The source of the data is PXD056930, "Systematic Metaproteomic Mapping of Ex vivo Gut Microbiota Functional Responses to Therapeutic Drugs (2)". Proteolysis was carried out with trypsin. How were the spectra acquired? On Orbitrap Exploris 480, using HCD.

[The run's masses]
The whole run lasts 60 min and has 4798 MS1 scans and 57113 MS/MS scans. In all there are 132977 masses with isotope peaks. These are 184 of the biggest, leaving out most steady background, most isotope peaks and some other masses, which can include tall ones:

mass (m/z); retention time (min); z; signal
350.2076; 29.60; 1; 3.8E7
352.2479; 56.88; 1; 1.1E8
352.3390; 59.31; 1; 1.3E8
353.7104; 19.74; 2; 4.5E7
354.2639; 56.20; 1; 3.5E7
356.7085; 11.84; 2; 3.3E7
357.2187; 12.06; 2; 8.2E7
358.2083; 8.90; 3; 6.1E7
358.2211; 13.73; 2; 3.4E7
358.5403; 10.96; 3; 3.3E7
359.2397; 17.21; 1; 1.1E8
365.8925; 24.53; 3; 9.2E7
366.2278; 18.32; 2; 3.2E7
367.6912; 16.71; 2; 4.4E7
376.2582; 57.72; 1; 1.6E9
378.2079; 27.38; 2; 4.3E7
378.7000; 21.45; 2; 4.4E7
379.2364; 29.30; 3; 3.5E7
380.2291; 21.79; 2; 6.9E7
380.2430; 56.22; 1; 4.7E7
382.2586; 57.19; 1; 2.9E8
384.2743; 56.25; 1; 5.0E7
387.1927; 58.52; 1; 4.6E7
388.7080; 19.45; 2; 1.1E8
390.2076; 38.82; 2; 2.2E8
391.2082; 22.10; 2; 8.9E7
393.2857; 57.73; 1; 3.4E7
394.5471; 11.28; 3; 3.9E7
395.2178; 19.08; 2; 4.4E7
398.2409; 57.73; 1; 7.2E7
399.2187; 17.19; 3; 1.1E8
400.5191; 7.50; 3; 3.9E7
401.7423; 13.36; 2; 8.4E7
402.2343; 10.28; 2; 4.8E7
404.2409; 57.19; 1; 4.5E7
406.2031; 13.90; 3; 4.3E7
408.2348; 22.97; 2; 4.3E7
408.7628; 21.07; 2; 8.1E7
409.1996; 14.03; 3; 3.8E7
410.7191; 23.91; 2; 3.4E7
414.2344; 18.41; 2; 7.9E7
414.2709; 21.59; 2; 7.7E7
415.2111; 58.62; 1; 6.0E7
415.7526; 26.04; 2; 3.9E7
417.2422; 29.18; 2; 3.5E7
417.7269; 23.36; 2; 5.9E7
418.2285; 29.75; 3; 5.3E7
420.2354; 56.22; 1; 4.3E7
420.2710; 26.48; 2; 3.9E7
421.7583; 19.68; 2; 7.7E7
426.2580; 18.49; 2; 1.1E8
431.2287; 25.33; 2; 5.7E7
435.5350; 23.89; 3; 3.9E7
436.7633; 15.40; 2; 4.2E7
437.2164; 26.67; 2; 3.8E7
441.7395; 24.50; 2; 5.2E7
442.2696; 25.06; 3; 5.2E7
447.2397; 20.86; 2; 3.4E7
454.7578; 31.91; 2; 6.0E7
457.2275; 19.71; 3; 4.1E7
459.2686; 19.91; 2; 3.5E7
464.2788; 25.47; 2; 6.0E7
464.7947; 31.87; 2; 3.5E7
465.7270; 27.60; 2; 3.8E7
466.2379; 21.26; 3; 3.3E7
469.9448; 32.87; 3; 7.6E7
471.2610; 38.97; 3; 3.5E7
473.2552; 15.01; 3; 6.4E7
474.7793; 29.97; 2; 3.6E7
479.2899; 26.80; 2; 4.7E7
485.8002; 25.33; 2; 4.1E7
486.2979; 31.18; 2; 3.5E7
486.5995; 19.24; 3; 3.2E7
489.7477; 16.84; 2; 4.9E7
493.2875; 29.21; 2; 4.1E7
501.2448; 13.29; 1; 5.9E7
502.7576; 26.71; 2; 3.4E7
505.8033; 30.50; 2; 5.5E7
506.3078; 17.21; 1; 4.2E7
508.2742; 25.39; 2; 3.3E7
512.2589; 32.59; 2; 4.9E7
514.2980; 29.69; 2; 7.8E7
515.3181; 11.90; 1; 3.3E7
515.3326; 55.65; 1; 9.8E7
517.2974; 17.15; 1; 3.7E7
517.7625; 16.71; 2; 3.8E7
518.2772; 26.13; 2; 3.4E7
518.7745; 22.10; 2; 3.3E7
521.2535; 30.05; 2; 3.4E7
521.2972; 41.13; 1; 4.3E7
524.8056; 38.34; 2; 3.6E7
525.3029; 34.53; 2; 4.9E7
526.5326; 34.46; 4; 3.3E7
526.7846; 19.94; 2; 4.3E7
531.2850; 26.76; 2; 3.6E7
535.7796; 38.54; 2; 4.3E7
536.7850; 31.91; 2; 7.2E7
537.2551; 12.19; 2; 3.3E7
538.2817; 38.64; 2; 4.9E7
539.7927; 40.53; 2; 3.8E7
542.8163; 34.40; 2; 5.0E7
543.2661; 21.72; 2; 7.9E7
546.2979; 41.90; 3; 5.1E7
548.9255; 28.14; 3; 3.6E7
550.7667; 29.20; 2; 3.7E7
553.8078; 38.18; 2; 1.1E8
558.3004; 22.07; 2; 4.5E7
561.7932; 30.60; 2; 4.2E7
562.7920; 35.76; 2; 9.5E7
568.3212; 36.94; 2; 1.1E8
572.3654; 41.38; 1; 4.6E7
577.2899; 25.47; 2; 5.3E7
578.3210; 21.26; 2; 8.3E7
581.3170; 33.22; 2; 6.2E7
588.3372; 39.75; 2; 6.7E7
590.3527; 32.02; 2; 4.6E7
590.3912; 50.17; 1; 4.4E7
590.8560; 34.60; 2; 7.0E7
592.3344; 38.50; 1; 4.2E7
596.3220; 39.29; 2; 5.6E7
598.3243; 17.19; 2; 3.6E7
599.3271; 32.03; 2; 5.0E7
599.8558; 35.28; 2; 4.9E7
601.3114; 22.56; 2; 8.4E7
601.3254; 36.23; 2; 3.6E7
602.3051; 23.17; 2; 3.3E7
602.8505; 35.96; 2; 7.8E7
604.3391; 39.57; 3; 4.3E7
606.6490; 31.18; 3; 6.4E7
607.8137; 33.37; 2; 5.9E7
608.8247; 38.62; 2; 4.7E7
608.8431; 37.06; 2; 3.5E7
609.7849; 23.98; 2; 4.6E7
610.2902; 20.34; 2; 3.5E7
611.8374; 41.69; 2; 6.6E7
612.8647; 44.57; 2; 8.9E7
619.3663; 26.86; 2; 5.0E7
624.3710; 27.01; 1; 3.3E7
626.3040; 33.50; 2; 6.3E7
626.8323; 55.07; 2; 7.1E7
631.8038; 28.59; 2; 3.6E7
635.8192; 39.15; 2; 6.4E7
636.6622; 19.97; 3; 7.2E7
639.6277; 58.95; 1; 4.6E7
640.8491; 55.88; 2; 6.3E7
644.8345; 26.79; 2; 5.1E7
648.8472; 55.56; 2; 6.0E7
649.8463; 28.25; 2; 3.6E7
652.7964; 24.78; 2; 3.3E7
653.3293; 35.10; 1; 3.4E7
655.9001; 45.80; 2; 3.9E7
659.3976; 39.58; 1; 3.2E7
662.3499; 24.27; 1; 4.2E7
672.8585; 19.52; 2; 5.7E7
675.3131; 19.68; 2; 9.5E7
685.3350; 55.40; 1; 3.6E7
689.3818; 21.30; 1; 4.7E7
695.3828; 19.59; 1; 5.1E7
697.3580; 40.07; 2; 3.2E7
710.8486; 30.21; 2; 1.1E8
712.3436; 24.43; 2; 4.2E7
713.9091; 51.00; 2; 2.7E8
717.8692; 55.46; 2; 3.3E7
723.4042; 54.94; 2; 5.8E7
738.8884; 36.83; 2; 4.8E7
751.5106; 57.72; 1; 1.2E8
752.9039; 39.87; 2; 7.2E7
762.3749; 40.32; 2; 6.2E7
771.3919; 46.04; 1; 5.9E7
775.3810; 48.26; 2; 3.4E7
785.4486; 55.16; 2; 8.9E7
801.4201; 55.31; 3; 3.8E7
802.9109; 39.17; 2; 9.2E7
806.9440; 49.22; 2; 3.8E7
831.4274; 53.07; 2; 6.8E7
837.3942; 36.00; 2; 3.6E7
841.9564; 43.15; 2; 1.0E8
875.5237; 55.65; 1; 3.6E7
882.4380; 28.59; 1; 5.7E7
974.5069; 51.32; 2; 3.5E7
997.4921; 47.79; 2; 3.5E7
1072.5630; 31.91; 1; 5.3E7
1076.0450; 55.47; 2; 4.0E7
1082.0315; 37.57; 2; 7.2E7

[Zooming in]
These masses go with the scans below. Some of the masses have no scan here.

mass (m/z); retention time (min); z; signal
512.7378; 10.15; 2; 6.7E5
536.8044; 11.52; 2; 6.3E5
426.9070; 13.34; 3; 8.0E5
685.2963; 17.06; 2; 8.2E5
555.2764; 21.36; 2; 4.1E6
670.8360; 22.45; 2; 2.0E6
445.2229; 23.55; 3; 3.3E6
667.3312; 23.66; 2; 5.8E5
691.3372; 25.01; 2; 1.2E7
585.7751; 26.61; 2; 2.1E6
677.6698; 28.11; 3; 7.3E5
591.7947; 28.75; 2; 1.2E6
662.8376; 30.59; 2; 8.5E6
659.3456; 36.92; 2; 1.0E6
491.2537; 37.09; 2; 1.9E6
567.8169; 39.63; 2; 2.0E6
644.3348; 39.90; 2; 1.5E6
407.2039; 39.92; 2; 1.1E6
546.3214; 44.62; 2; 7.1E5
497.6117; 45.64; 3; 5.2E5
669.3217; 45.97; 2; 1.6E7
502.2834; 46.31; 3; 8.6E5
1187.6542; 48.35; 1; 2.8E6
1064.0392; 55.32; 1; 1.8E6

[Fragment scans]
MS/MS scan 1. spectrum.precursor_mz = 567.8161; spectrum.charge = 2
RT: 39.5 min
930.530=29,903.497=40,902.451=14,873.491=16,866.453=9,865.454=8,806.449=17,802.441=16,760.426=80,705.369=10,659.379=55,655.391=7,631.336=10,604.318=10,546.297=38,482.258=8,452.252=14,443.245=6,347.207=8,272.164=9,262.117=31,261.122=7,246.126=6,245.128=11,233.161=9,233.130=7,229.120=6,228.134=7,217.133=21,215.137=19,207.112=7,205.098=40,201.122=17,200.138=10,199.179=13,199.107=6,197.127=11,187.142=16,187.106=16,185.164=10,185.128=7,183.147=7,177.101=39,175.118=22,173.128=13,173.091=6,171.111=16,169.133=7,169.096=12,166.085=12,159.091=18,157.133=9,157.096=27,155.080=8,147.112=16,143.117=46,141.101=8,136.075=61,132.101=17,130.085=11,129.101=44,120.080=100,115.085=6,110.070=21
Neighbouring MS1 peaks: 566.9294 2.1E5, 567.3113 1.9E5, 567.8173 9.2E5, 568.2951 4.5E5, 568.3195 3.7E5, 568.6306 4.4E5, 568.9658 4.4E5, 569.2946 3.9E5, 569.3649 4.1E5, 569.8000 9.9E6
Best match: GFGITLGNSLR, confident, 99%
Identified fragments: 120.080 -> F immonium; 175.118 -> y1; 177.101 -> a2; 205.098 -> b2; 262.117 -> b3; 546.297 -> y5; 659.379 -> y6; 760.426 -> y7; 930.530 -> y9

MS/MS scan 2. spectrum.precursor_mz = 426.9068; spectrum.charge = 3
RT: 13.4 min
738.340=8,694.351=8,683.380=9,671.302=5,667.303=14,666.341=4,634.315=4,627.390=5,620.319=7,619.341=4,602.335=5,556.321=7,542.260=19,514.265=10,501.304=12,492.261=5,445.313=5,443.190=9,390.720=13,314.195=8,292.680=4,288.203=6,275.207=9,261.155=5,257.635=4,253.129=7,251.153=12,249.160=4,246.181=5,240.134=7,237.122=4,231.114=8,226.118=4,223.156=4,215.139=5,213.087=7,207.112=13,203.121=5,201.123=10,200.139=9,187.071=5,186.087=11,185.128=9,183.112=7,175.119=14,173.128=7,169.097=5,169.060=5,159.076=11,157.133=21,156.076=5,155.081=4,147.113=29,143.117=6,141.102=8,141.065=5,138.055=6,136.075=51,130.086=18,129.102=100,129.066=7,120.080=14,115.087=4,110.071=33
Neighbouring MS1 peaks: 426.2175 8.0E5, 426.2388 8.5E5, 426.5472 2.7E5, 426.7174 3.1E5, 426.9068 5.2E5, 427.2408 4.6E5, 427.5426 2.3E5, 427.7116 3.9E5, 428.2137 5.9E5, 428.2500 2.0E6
Best match: unidentified

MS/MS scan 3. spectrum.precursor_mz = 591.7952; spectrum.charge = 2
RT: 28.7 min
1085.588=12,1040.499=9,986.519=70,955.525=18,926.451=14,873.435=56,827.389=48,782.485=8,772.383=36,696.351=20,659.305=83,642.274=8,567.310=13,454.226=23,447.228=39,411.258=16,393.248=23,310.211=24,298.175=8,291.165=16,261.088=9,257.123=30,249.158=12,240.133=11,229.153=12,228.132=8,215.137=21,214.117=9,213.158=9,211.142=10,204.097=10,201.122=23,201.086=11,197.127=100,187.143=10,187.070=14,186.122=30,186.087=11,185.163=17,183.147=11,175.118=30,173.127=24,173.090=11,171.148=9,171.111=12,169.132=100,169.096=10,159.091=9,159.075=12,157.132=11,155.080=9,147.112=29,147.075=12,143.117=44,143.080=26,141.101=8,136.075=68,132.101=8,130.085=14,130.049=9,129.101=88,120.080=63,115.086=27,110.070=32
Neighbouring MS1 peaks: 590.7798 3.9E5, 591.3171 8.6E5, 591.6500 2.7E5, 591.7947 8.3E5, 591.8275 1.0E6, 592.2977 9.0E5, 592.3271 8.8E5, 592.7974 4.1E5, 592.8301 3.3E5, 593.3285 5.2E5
Best match: AANVMEIYGSK, confident, 99%
Identified fragments: 115.086 -> a2; 129.101 -> y1-H2O; 130.085 -> y1-NH3; 136.075 -> Y immonium; 143.080 -> b2; 147.112 -> y1; 257.123 -> b3; 291.165 -> y3; 454.226 -> y4; 567.310 -> y5; 696.351 -> y6; 827.389 -> y7; 926.451 -> y8; 1040.499 -> y9

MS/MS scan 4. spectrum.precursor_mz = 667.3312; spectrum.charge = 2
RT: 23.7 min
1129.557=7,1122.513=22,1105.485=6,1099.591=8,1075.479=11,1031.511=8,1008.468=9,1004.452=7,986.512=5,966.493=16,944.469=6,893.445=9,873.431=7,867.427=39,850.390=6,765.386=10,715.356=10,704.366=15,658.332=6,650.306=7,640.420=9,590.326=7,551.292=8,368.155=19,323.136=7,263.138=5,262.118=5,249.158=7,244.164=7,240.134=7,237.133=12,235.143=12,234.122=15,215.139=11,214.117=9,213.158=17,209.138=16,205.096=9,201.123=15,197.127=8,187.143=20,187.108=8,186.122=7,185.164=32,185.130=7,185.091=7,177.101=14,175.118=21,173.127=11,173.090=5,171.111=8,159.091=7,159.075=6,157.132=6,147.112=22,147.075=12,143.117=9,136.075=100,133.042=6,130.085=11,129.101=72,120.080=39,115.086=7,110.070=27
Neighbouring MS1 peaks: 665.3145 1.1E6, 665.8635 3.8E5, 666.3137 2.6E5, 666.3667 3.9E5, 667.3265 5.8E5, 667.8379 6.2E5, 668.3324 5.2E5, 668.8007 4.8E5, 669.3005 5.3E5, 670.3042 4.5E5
Best match: GFYVYNADRTK, confident, 99%
Identified fragments: 120.080 -> F immonium; 129.101 -> y1-H2O; 130.085 -> y1-NH3; 136.075 -> Y immonium; 147.112 -> y1; 177.101 -> a2; 205.096 -> b2; 368.155 -> b3; 590.326 -> y5; 704.366 -> y6; 867.427 -> y7; 966.493 -> y8; 1129.557 -> y9

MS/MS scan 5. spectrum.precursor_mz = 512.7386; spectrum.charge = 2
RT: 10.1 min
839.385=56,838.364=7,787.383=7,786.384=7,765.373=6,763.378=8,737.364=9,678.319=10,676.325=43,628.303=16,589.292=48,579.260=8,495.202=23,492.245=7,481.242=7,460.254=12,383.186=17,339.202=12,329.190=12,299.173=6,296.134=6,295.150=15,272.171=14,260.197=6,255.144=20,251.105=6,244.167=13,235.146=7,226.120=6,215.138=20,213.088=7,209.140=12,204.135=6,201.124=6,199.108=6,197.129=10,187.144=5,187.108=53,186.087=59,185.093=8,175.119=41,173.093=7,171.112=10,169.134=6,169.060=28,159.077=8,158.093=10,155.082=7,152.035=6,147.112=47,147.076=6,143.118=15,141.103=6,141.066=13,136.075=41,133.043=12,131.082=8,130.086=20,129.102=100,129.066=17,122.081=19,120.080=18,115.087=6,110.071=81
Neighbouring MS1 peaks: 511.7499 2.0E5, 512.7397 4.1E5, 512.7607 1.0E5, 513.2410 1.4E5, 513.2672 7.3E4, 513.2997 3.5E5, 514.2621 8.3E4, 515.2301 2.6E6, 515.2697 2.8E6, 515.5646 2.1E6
Best match: GQYSPTSER, confident, 99%
Identified fragments: 136.075 -> Y immonium; 158.093 -> a2; 169.060 -> b2-NH3; 175.119 -> y1; 186.087 -> b2; 295.150 -> y5^2; 492.245 -> y4; 589.292 -> y5; 676.325 -> y6; 839.385 -> y7

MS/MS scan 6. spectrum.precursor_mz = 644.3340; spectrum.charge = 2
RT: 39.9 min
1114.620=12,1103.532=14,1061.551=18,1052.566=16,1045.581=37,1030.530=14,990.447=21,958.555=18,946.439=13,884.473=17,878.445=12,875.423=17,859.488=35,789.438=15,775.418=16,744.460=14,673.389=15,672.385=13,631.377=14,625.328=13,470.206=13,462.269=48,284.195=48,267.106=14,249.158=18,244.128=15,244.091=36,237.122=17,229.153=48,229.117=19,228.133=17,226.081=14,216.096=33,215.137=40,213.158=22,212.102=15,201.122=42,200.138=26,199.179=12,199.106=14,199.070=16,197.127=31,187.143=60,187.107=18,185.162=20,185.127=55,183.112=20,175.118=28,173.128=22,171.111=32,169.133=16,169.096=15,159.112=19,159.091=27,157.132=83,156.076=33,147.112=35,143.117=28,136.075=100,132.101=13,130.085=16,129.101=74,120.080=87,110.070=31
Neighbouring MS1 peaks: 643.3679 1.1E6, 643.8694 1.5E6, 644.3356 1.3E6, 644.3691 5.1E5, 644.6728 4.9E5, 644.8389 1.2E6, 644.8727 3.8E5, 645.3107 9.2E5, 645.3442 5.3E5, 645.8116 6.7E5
Best match: AIIDSYYPAFK, confident, 99%
Identified fragments: 120.080 -> F immonium; 129.101 -> y1-H2O; 130.085 -> y1-NH3; 136.075 -> Y immonium; 147.112 -> y1; 157.132 -> a2; 185.127 -> b2; 462.269 -> y4; 625.328 -> y5; 875.423 -> y7; 990.447 -> y8; 1103.532 -> y9

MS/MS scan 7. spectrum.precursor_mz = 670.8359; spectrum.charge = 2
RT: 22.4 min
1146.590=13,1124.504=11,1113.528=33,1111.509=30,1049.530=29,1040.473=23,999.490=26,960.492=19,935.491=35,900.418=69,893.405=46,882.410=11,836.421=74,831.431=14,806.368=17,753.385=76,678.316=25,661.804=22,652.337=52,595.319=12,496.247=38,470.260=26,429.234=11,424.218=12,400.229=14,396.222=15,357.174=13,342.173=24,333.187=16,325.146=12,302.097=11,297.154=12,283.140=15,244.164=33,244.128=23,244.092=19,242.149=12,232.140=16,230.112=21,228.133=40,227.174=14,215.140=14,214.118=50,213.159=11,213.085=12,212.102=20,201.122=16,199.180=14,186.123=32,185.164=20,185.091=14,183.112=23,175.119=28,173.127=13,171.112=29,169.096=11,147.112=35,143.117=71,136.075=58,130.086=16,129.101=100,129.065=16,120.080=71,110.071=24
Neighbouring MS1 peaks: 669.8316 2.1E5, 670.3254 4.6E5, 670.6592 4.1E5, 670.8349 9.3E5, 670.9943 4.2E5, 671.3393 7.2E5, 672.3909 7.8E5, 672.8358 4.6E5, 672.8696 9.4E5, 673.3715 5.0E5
Best match: GAVNVM[+15.9949]TGVYTGR, confident, 99%
Identified fragments: 129.065 -> b2; 136.075 -> Y immonium; 175.119 -> y1; 228.133 -> b3; 232.140 -> y2; 325.146 -> b4-NH3; 333.187 -> y3; 342.173 -> b4; 424.218 -> b5-NH3; 496.247 -> y4; 595.319 -> y5; 652.337 -> y6; 753.385 -> y7; 836.421 -> y8-CH4SO; 882.410 -> y8-H2O; 900.418 -> y8; 935.491 -> y9-CH4SO; 999.490 -> y9; 1049.530 -> y10-CH4SO; 1113.528 -> y10

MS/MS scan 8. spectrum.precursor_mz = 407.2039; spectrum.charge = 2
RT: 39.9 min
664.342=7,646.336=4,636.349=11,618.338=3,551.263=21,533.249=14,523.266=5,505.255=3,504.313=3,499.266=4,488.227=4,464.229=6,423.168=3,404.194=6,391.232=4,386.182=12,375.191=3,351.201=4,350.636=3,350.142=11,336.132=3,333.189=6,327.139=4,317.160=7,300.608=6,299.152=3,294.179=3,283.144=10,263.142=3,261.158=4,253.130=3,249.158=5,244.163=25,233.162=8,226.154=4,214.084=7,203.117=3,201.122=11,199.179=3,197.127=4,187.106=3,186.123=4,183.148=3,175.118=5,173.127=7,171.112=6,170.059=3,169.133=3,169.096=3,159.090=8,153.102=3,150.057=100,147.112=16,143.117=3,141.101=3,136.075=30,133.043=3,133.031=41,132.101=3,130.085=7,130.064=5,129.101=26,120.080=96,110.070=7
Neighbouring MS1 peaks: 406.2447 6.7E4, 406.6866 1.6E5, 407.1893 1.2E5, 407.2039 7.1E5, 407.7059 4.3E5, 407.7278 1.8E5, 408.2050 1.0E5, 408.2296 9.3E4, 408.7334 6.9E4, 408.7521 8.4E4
Best match: KGMFSIM, fairly confident, 95%
Identified fragments: 120.080 -> F immonium; 150.057 -> y1; 169.096 -> b2-NH3; 173.127 -> int SI-CO; 186.123 -> b2; 201.122 -> int SI; 263.142 -> y2; 299.152 -> b3-H2O; 317.160 -> b3; 336.132 -> int GMF; 423.168 -> int GMFS; 464.229 -> b4; 523.266 -> a5; 533.249 -> b5-H2O; 551.263 -> b5; 636.349 -> a6; 646.336 -> b6-H2O; 664.342 -> b6

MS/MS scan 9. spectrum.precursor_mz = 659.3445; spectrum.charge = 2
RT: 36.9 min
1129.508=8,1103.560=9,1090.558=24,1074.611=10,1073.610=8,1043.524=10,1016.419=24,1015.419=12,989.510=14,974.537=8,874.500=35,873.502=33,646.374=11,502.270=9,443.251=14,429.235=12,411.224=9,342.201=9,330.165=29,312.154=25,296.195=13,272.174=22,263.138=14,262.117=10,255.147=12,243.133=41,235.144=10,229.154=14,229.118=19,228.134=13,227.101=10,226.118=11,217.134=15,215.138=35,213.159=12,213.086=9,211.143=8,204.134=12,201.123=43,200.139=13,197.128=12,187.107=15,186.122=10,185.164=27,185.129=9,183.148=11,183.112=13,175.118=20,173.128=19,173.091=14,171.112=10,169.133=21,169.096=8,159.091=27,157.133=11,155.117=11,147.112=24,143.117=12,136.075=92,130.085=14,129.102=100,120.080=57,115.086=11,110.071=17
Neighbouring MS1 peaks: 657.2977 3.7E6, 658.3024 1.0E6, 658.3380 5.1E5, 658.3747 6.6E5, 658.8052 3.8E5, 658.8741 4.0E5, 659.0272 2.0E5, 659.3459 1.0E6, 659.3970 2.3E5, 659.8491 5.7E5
Best match: AGVTDDILDATVK, fairly confident, 90%
Identified fragments: 129.102 -> y1-H2O; 130.085 -> y1-NH3; 147.112 -> y1; 200.139 -> a3; 228.134 -> b3; 229.154 -> y2-NH3; 429.235 -> y8-NH3^2; 646.374 -> y6; 989.510 -> y9; 1090.558 -> y10

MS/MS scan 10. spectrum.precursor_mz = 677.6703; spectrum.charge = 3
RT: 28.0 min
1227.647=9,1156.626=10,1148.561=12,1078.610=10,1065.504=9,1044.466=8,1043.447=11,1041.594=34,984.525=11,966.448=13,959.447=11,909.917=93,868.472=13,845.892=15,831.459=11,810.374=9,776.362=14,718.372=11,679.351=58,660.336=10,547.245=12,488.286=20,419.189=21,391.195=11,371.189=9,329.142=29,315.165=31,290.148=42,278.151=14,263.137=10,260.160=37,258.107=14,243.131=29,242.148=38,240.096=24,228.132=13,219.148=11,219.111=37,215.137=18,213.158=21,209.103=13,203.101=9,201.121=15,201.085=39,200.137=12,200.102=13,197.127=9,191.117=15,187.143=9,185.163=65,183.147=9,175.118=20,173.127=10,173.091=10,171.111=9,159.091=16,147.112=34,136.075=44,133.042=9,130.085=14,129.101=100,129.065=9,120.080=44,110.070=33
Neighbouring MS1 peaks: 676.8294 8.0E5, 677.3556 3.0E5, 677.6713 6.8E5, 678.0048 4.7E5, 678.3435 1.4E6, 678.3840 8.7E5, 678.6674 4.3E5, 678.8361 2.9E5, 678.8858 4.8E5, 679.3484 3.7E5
Best match: LVGAAAERGDSLDAC[+57.0215]AELGR, fairly confident, 90%
Identified fragments: 133.042 -> C(cam) immonium; 175.118 -> y1; 185.163 -> a2; 213.158 -> b2; 776.362 -> y7; 810.374 -> y15^2; 845.892 -> y16^2; 909.917 -> y18^2; 959.447 -> y19^2
Further peaks fit a co-eluting peptide: KADPIITEPIMK, 2+, precursor 678.38. Ions: 147.112 -> y1; 200.137 -> b2; 278.151 -> y2; 315.165 -> b3; 488.286 -> y4; 718.372 -> y6; 831.459 -> y7; 868.472 -> b8; 1041.594 -> y9; 1078.610 -> b10; 1156.626 -> y10

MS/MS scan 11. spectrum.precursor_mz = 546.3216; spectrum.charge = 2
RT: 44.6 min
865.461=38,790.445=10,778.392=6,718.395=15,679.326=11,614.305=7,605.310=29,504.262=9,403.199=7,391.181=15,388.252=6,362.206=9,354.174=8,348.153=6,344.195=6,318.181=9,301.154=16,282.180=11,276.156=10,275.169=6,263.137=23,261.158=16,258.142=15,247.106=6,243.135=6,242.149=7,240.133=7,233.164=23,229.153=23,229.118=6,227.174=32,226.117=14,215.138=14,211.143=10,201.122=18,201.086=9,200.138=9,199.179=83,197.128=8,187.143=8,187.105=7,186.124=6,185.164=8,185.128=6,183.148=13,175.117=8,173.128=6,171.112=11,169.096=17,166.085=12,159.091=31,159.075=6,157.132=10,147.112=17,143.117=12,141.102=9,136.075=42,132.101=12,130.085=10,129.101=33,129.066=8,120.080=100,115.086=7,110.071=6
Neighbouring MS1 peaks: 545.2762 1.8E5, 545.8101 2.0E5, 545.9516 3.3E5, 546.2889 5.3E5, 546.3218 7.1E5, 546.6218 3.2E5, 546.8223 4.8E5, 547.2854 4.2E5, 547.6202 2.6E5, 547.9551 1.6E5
Best match: LIFITLDEK, confident, 99%
Identified fragments: 120.080 -> F immonium; 129.101 -> y1-H2O; 130.085 -> y1-NH3; 147.112 -> y1; 199.179 -> a2; 227.174 -> b2; 258.142 -> y2-H2O; 276.156 -> y2; 344.195 -> int FIT-H2O; 362.206 -> int FIT; 391.181 -> y3; 504.262 -> y4; 605.310 -> y5; 718.395 -> y6; 865.461 -> y7

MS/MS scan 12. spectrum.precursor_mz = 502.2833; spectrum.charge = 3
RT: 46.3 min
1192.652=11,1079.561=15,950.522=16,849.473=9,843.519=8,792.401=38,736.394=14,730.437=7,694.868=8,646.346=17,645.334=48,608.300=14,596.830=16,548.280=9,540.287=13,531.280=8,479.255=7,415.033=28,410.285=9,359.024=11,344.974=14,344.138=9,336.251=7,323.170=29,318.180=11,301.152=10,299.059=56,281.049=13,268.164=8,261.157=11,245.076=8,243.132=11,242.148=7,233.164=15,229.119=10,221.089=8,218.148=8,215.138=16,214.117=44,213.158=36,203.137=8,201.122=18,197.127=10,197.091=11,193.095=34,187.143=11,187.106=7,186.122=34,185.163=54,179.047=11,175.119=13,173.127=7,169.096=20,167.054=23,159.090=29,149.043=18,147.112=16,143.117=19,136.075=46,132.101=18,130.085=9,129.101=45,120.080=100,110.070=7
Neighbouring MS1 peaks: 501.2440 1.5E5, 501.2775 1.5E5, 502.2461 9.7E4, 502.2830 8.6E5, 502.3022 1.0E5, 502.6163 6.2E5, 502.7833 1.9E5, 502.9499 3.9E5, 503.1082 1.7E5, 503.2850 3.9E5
Best match: no peptide assigned

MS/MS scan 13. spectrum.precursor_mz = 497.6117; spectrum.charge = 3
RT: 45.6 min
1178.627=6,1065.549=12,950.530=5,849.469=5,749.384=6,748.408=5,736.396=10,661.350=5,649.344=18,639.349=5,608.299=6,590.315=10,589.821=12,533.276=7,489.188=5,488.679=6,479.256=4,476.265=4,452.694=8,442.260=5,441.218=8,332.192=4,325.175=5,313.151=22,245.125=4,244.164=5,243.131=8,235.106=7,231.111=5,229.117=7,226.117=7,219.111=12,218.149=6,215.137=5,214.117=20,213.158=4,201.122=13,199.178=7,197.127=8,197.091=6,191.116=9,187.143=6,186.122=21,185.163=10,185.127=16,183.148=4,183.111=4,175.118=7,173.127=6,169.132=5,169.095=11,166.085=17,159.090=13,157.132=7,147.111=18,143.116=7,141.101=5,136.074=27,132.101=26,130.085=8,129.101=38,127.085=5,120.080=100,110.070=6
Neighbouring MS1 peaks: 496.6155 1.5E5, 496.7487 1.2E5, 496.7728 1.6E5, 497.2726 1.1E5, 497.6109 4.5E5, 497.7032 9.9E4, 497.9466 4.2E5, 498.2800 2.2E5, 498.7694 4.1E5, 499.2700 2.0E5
Best match: VNVLDTLKEFNAK, confident, 99%
Identified fragments: 120.080 -> F immonium; 129.101 -> y1-H2O; 130.085 -> y1-NH3; 147.111 -> y1; 186.122 -> a2; 197.091 -> b2-NH3; 201.122 -> y2-NH3; 214.117 -> b2; 218.149 -> y2; 332.192 -> y3; 442.260 -> b8^2; 479.256 -> y4; 533.276 -> y9^2; 589.821 -> y10^2; 608.299 -> y5; 639.349 -> y11^2; 736.396 -> y6; 849.469 -> y7; 950.530 -> y8; 1065.549 -> y9; 1178.627 -> y10

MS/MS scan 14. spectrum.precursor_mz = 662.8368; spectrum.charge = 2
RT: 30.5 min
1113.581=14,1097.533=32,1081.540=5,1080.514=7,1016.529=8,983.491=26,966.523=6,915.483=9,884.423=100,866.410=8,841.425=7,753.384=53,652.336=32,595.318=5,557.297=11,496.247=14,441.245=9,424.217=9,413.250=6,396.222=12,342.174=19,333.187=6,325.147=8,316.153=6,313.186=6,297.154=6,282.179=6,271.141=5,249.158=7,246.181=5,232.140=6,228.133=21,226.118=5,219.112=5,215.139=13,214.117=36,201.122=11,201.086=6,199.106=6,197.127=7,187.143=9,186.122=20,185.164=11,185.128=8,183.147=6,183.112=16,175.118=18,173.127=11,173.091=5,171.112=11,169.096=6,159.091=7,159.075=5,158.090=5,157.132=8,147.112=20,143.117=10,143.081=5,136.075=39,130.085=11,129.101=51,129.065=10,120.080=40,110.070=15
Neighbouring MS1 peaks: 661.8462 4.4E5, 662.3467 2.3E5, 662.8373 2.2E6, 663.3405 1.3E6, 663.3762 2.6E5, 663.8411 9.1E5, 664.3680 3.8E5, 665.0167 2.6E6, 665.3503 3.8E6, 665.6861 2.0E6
Compared with scan 7, the neutral mass is about 16.00 Da lighter. Recurring here: scan 7's b4, y1, y2, y3, y4, y5, y6 and y7. Shifted by that mass: that scan's y8 to 884.423, y9 to 983.491, y10 to 1097.533.
Best match: GAVNVMTGVYTGR, confident, 99%
Identified fragments: 129.065 -> b2; 136.075 -> Y immonium; 143.117 -> int AV-CO; 158.090 -> y1-NH3; 159.075 -> int TG; 171.112 -> int AV; 175.118 -> y1; 186.122 -> int VN-CO; 214.117 -> int VN; 228.133 -> b3; 232.140 -> y2; 313.186 -> int VNV; 325.147 -> b4-NH3; 333.187 -> y3; 342.174 -> b4; 413.250 -> a5; 424.217 -> b5-NH3; 441.245 -> b5; 496.247 -> y4; 595.318 -> y5; 652.336 -> y6; 753.384 -> y7; 866.410 -> y8-H2O; 884.423 -> y8; 983.491 -> y9; 1080.514 -> y10-NH3; 1097.533 -> y10

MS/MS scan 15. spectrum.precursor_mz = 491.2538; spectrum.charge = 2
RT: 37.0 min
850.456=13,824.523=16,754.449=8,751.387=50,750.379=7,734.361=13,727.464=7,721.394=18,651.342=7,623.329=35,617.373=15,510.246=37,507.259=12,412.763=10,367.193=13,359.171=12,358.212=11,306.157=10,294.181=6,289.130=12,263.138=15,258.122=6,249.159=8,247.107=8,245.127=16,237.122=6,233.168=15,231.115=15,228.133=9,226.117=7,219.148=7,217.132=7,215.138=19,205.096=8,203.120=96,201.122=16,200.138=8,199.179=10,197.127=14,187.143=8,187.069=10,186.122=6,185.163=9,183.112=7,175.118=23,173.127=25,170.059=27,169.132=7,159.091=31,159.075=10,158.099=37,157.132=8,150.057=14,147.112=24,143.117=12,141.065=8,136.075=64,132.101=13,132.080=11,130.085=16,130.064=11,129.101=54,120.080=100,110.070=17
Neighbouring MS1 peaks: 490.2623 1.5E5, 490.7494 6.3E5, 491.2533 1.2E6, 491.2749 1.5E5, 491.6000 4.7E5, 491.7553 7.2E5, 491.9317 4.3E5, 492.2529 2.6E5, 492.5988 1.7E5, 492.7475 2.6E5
Best match: MVQIGFMR, fairly confident, 95%
Identified fragments: 120.080 -> F immonium; 175.118 -> y1; 203.120 -> a2; 231.115 -> b2; 289.130 -> y2-NH3; 306.157 -> y2; 359.171 -> b3; 510.246 -> y4; 623.329 -> y5; 734.361 -> y6-NH3; 751.387 -> y6; 850.456 -> y7

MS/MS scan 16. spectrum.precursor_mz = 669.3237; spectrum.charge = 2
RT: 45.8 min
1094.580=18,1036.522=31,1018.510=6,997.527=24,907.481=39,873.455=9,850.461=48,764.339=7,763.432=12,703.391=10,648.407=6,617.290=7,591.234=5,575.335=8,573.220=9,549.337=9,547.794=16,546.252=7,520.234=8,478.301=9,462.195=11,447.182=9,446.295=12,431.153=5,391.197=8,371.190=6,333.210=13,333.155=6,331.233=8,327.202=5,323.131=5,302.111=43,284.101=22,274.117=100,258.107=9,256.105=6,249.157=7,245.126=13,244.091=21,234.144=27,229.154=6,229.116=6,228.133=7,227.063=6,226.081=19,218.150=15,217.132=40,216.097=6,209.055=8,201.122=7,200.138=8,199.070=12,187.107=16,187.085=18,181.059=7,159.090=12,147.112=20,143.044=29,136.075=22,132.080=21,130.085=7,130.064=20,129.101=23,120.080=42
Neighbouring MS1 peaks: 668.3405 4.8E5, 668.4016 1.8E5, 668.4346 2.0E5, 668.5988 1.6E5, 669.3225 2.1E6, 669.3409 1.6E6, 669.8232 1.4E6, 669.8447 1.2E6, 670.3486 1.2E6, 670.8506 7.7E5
Best match: DWEGFQELVSK, confident, 99%
Identified fragments: 120.080 -> F immonium; 129.101 -> y1-H2O; 130.085 -> y1-NH3; 147.112 -> y1; 159.090 -> W immonium; 187.107 -> int VS; 234.144 -> y2; 258.107 -> int QE; 274.117 -> a2; 284.101 -> b2-H2O; 302.111 -> b2; 333.155 -> int GFQ; 333.210 -> y3; 371.190 -> int QEL; 431.153 -> b3; 446.295 -> y4; 462.195 -> int EGFQ; 575.335 -> y5; 703.391 -> y6; 850.461 -> y7; 907.481 -> y8; 1018.510 -> y9-H2O; 1036.522 -> y9

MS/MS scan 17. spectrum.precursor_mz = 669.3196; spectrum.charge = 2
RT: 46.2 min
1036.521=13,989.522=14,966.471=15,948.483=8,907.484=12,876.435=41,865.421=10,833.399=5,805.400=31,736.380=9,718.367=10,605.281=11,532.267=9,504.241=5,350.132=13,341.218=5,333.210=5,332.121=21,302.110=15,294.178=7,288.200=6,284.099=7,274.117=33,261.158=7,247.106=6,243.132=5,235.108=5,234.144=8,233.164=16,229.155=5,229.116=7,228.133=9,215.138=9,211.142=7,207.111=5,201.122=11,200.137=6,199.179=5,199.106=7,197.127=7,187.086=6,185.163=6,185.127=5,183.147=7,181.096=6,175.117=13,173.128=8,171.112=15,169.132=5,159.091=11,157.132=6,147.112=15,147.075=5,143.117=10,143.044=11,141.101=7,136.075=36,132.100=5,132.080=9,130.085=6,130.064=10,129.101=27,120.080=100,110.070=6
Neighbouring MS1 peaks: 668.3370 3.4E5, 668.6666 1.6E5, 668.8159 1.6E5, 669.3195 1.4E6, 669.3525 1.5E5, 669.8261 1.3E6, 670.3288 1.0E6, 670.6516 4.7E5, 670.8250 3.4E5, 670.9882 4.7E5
Same precursor as scan 16 and at about the same time. The peaks in common include scan 16's b2, y1, y2, y3, y8 and y9.
Best match: DWEGFQELVSK, leaning, 80%
Identified fragments: 120.080 -> F immonium; 129.101 -> y1-H2O; 130.085 -> y1-NH3; 147.112 -> y1; 159.091 -> W immonium; 234.144 -> y2; 274.117 -> a2; 284.099 -> b2-H2O; 302.110 -> b2; 333.210 -> y3; 907.484 -> y8; 1036.521 -> y9

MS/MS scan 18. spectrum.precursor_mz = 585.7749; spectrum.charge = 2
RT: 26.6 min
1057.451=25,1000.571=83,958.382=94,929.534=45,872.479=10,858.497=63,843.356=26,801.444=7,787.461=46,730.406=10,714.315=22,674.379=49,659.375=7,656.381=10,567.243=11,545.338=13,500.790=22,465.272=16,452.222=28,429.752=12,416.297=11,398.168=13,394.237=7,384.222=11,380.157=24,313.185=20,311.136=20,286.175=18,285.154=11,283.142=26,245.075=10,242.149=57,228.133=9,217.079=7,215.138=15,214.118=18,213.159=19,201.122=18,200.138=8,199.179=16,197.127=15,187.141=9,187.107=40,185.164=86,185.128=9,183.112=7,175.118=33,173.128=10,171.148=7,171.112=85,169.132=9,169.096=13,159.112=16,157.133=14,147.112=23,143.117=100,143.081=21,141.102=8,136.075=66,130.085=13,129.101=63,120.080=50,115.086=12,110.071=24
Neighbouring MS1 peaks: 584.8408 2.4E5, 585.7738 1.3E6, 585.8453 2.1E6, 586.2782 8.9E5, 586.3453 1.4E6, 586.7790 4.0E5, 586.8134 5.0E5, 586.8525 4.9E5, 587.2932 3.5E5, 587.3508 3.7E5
Best match: IVDEFDYNR, confident, 99%
Identified fragments: 120.080 -> F immonium; 136.075 -> Y immonium; 175.118 -> y1; 185.164 -> a2; 213.159 -> b2; 452.222 -> y3; 567.243 -> y4; 714.315 -> y5; 843.356 -> y6; 958.382 -> y7; 1057.451 -> y8

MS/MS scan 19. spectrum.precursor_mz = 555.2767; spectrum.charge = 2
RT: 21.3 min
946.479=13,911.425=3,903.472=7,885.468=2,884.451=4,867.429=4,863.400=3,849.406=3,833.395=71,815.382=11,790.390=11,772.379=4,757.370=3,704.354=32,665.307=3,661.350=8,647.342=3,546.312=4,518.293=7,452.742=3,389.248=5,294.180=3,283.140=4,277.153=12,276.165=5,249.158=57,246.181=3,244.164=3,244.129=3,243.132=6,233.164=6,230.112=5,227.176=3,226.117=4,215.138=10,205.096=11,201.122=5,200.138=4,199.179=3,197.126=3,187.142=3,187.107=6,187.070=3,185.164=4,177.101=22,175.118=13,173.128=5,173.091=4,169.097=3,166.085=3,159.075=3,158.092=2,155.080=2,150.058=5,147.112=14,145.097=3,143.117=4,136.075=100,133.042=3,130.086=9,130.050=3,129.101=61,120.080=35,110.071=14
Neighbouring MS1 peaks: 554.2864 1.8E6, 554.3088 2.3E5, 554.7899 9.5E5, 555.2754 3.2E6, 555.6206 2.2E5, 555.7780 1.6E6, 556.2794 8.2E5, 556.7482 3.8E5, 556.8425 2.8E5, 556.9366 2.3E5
Best match: YLEGEEITR, confident, 99%
Identified fragments: 136.075 -> Y immonium; 158.092 -> y1-NH3; 159.075 -> int EG-CO; 175.118 -> y1; 187.070 -> int EG; 187.142 -> int IT-CO; 197.126 -> int IT-H2O; 215.138 -> int IT; 243.132 -> int LE; 249.158 -> a2; 276.165 -> y2; 277.153 -> b2; 389.248 -> y3; 518.293 -> y4; 704.354 -> y6; 815.382 -> y7-H2O; 833.395 -> y7; 946.479 -> y8

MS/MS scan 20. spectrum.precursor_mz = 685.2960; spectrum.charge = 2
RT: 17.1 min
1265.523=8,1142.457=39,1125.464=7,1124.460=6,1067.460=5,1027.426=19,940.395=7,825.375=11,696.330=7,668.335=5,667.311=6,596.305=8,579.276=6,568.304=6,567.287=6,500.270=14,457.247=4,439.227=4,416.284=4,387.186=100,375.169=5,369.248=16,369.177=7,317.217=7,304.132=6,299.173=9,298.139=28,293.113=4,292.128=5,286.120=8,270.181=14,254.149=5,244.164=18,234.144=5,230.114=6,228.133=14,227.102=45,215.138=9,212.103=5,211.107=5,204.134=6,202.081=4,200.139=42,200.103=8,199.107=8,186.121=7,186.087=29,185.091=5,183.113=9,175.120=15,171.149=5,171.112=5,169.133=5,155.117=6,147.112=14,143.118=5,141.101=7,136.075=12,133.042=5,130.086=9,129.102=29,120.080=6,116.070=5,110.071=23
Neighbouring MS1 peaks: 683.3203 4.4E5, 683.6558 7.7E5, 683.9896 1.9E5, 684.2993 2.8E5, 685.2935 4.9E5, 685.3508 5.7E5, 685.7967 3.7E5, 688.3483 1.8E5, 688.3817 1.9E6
Best match: NLDSDEEQTYR, confident, 99%
Identified fragments: 136.075 -> Y immonium; 175.120 -> y1; 200.139 -> a2; 211.107 -> b2-NH3; 228.133 -> b2; 439.227 -> y3; 567.287 -> y4; 696.330 -> y5; 825.375 -> y6; 940.395 -> y7; 1027.426 -> y8; 1124.460 -> y9-H2O; 1125.464 -> y9-H2O iso1; 1142.457 -> y9

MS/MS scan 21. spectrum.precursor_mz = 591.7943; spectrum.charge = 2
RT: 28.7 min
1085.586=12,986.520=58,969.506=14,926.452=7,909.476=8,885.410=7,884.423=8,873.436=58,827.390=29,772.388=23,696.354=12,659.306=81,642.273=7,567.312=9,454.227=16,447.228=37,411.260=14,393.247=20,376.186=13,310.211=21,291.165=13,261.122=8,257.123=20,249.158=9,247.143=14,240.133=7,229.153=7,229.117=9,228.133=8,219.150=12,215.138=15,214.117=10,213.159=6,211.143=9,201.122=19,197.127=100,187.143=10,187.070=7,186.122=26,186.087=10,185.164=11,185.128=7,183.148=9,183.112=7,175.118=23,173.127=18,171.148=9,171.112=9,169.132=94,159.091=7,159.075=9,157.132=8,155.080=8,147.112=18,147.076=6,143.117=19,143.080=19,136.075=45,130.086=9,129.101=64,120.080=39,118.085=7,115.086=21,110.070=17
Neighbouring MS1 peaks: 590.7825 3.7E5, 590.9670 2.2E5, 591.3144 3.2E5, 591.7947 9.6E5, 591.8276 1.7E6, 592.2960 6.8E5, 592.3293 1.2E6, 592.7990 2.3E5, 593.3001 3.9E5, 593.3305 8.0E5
Same precursor as scan 3 and at about the same time. Recurring here: scan 3's b3, y1, y3, y4, y5, y6, y7 and y8.
Best match: AANVMEIYGSK, confident, 99%
Identified fragments: 115.086 -> a2; 129.101 -> y1-H2O; 130.086 -> y1-NH3; 136.075 -> Y immonium; 143.080 -> b2; 147.112 -> y1; 257.123 -> b3; 291.165 -> y3; 454.227 -> y4; 567.312 -> y5; 696.354 -> y6; 827.390 -> y7; 926.452 -> y8

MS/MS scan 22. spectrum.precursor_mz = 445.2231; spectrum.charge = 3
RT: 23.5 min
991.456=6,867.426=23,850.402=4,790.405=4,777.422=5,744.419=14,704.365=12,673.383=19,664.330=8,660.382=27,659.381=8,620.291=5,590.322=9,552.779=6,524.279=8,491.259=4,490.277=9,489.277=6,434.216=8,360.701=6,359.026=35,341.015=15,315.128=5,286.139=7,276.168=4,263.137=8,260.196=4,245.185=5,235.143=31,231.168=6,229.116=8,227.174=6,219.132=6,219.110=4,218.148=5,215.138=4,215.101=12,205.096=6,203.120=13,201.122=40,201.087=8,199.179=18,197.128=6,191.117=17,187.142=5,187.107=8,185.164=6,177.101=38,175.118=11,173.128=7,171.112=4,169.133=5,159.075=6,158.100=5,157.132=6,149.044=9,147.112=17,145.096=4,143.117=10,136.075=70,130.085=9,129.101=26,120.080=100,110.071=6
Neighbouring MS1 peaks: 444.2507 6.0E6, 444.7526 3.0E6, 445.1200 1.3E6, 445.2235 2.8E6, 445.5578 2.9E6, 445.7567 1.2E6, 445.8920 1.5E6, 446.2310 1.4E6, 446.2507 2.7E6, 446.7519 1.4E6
The same neutral mass as scan 4, in a different charge state and at about the same time. Recurring here: scan 4's b2, y1, y5, y6 and y7.
Best match: GFYVYNADRTK, confident, 99%
Identified fragments: 120.080 -> F immonium; 129.101 -> y1-H2O; 130.085 -> y1-NH3; 136.075 -> Y immonium; 147.112 -> y1; 177.101 -> a2; 205.096 -> b2; 434.216 -> y7^2; 590.322 -> y5; 704.365 -> y6; 850.402 -> y7-NH3; 867.426 -> y7

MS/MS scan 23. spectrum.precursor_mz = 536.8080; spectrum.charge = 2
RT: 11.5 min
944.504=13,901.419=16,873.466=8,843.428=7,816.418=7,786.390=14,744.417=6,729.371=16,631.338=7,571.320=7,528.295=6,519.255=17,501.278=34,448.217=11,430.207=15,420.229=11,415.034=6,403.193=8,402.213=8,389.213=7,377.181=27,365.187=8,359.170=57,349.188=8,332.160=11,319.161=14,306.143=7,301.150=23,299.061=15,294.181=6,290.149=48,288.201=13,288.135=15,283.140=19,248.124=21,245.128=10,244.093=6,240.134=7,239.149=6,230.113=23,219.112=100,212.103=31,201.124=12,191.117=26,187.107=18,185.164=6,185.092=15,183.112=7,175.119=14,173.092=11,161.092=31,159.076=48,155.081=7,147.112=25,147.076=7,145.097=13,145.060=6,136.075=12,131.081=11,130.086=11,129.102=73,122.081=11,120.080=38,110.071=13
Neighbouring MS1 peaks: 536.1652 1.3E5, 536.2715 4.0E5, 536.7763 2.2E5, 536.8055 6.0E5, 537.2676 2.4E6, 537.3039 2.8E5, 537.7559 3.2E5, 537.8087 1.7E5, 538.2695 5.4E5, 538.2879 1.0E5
Best match: KAELAAAEAAK, fairly confident, 85%
Identified fragments: 129.102 -> y1-H2O; 130.086 -> y1-NH3; 147.112 -> y1; 183.112 -> b2-NH3; 201.124 -> y2-NH3; 528.295 -> precursor-NH3^2; 631.338 -> y7; 744.417 -> y8; 873.466 -> y9; 944.504 -> y10
Further peaks fit a co-eluting peptide: ATDGPMPQTR, 2+, precursor 537.26. Ions: 173.092 -> b2; 175.119 -> y1; 501.278 -> y4; 729.371 -> y6; 786.390 -> y7; 901.419 -> y8

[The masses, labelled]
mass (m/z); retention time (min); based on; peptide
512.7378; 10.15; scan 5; GQYSPTSER
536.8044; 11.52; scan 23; KAELAAAEAAK
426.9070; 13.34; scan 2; unknown
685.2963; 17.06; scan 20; NLDSDEEQTYR
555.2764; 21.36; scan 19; YLEGEEITR
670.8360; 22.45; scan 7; GAVNVM[+15.9949]TGVYTGR
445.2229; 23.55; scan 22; GFYVYNADRTK
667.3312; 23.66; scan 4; GFYVYNADRTK
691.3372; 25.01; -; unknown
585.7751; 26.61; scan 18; IVDEFDYNR
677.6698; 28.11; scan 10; LVGAAAERGDSLDAC[+57.0215]AELGR
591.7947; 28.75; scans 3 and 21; AANVMEIYGSK
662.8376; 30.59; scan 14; GAVNVMTGVYTGR
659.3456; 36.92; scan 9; AGVTDDILDATVK
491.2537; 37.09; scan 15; MVQIGFMR
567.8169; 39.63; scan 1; GFGITLGNSLR
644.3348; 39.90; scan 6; AIIDSYYPAFK
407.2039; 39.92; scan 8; KGMFSIM
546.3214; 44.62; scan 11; LIFITLDEK
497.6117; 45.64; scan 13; VNVLDTLKEFNAK
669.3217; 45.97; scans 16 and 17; DWEGFQELVSK
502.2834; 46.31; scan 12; unknown
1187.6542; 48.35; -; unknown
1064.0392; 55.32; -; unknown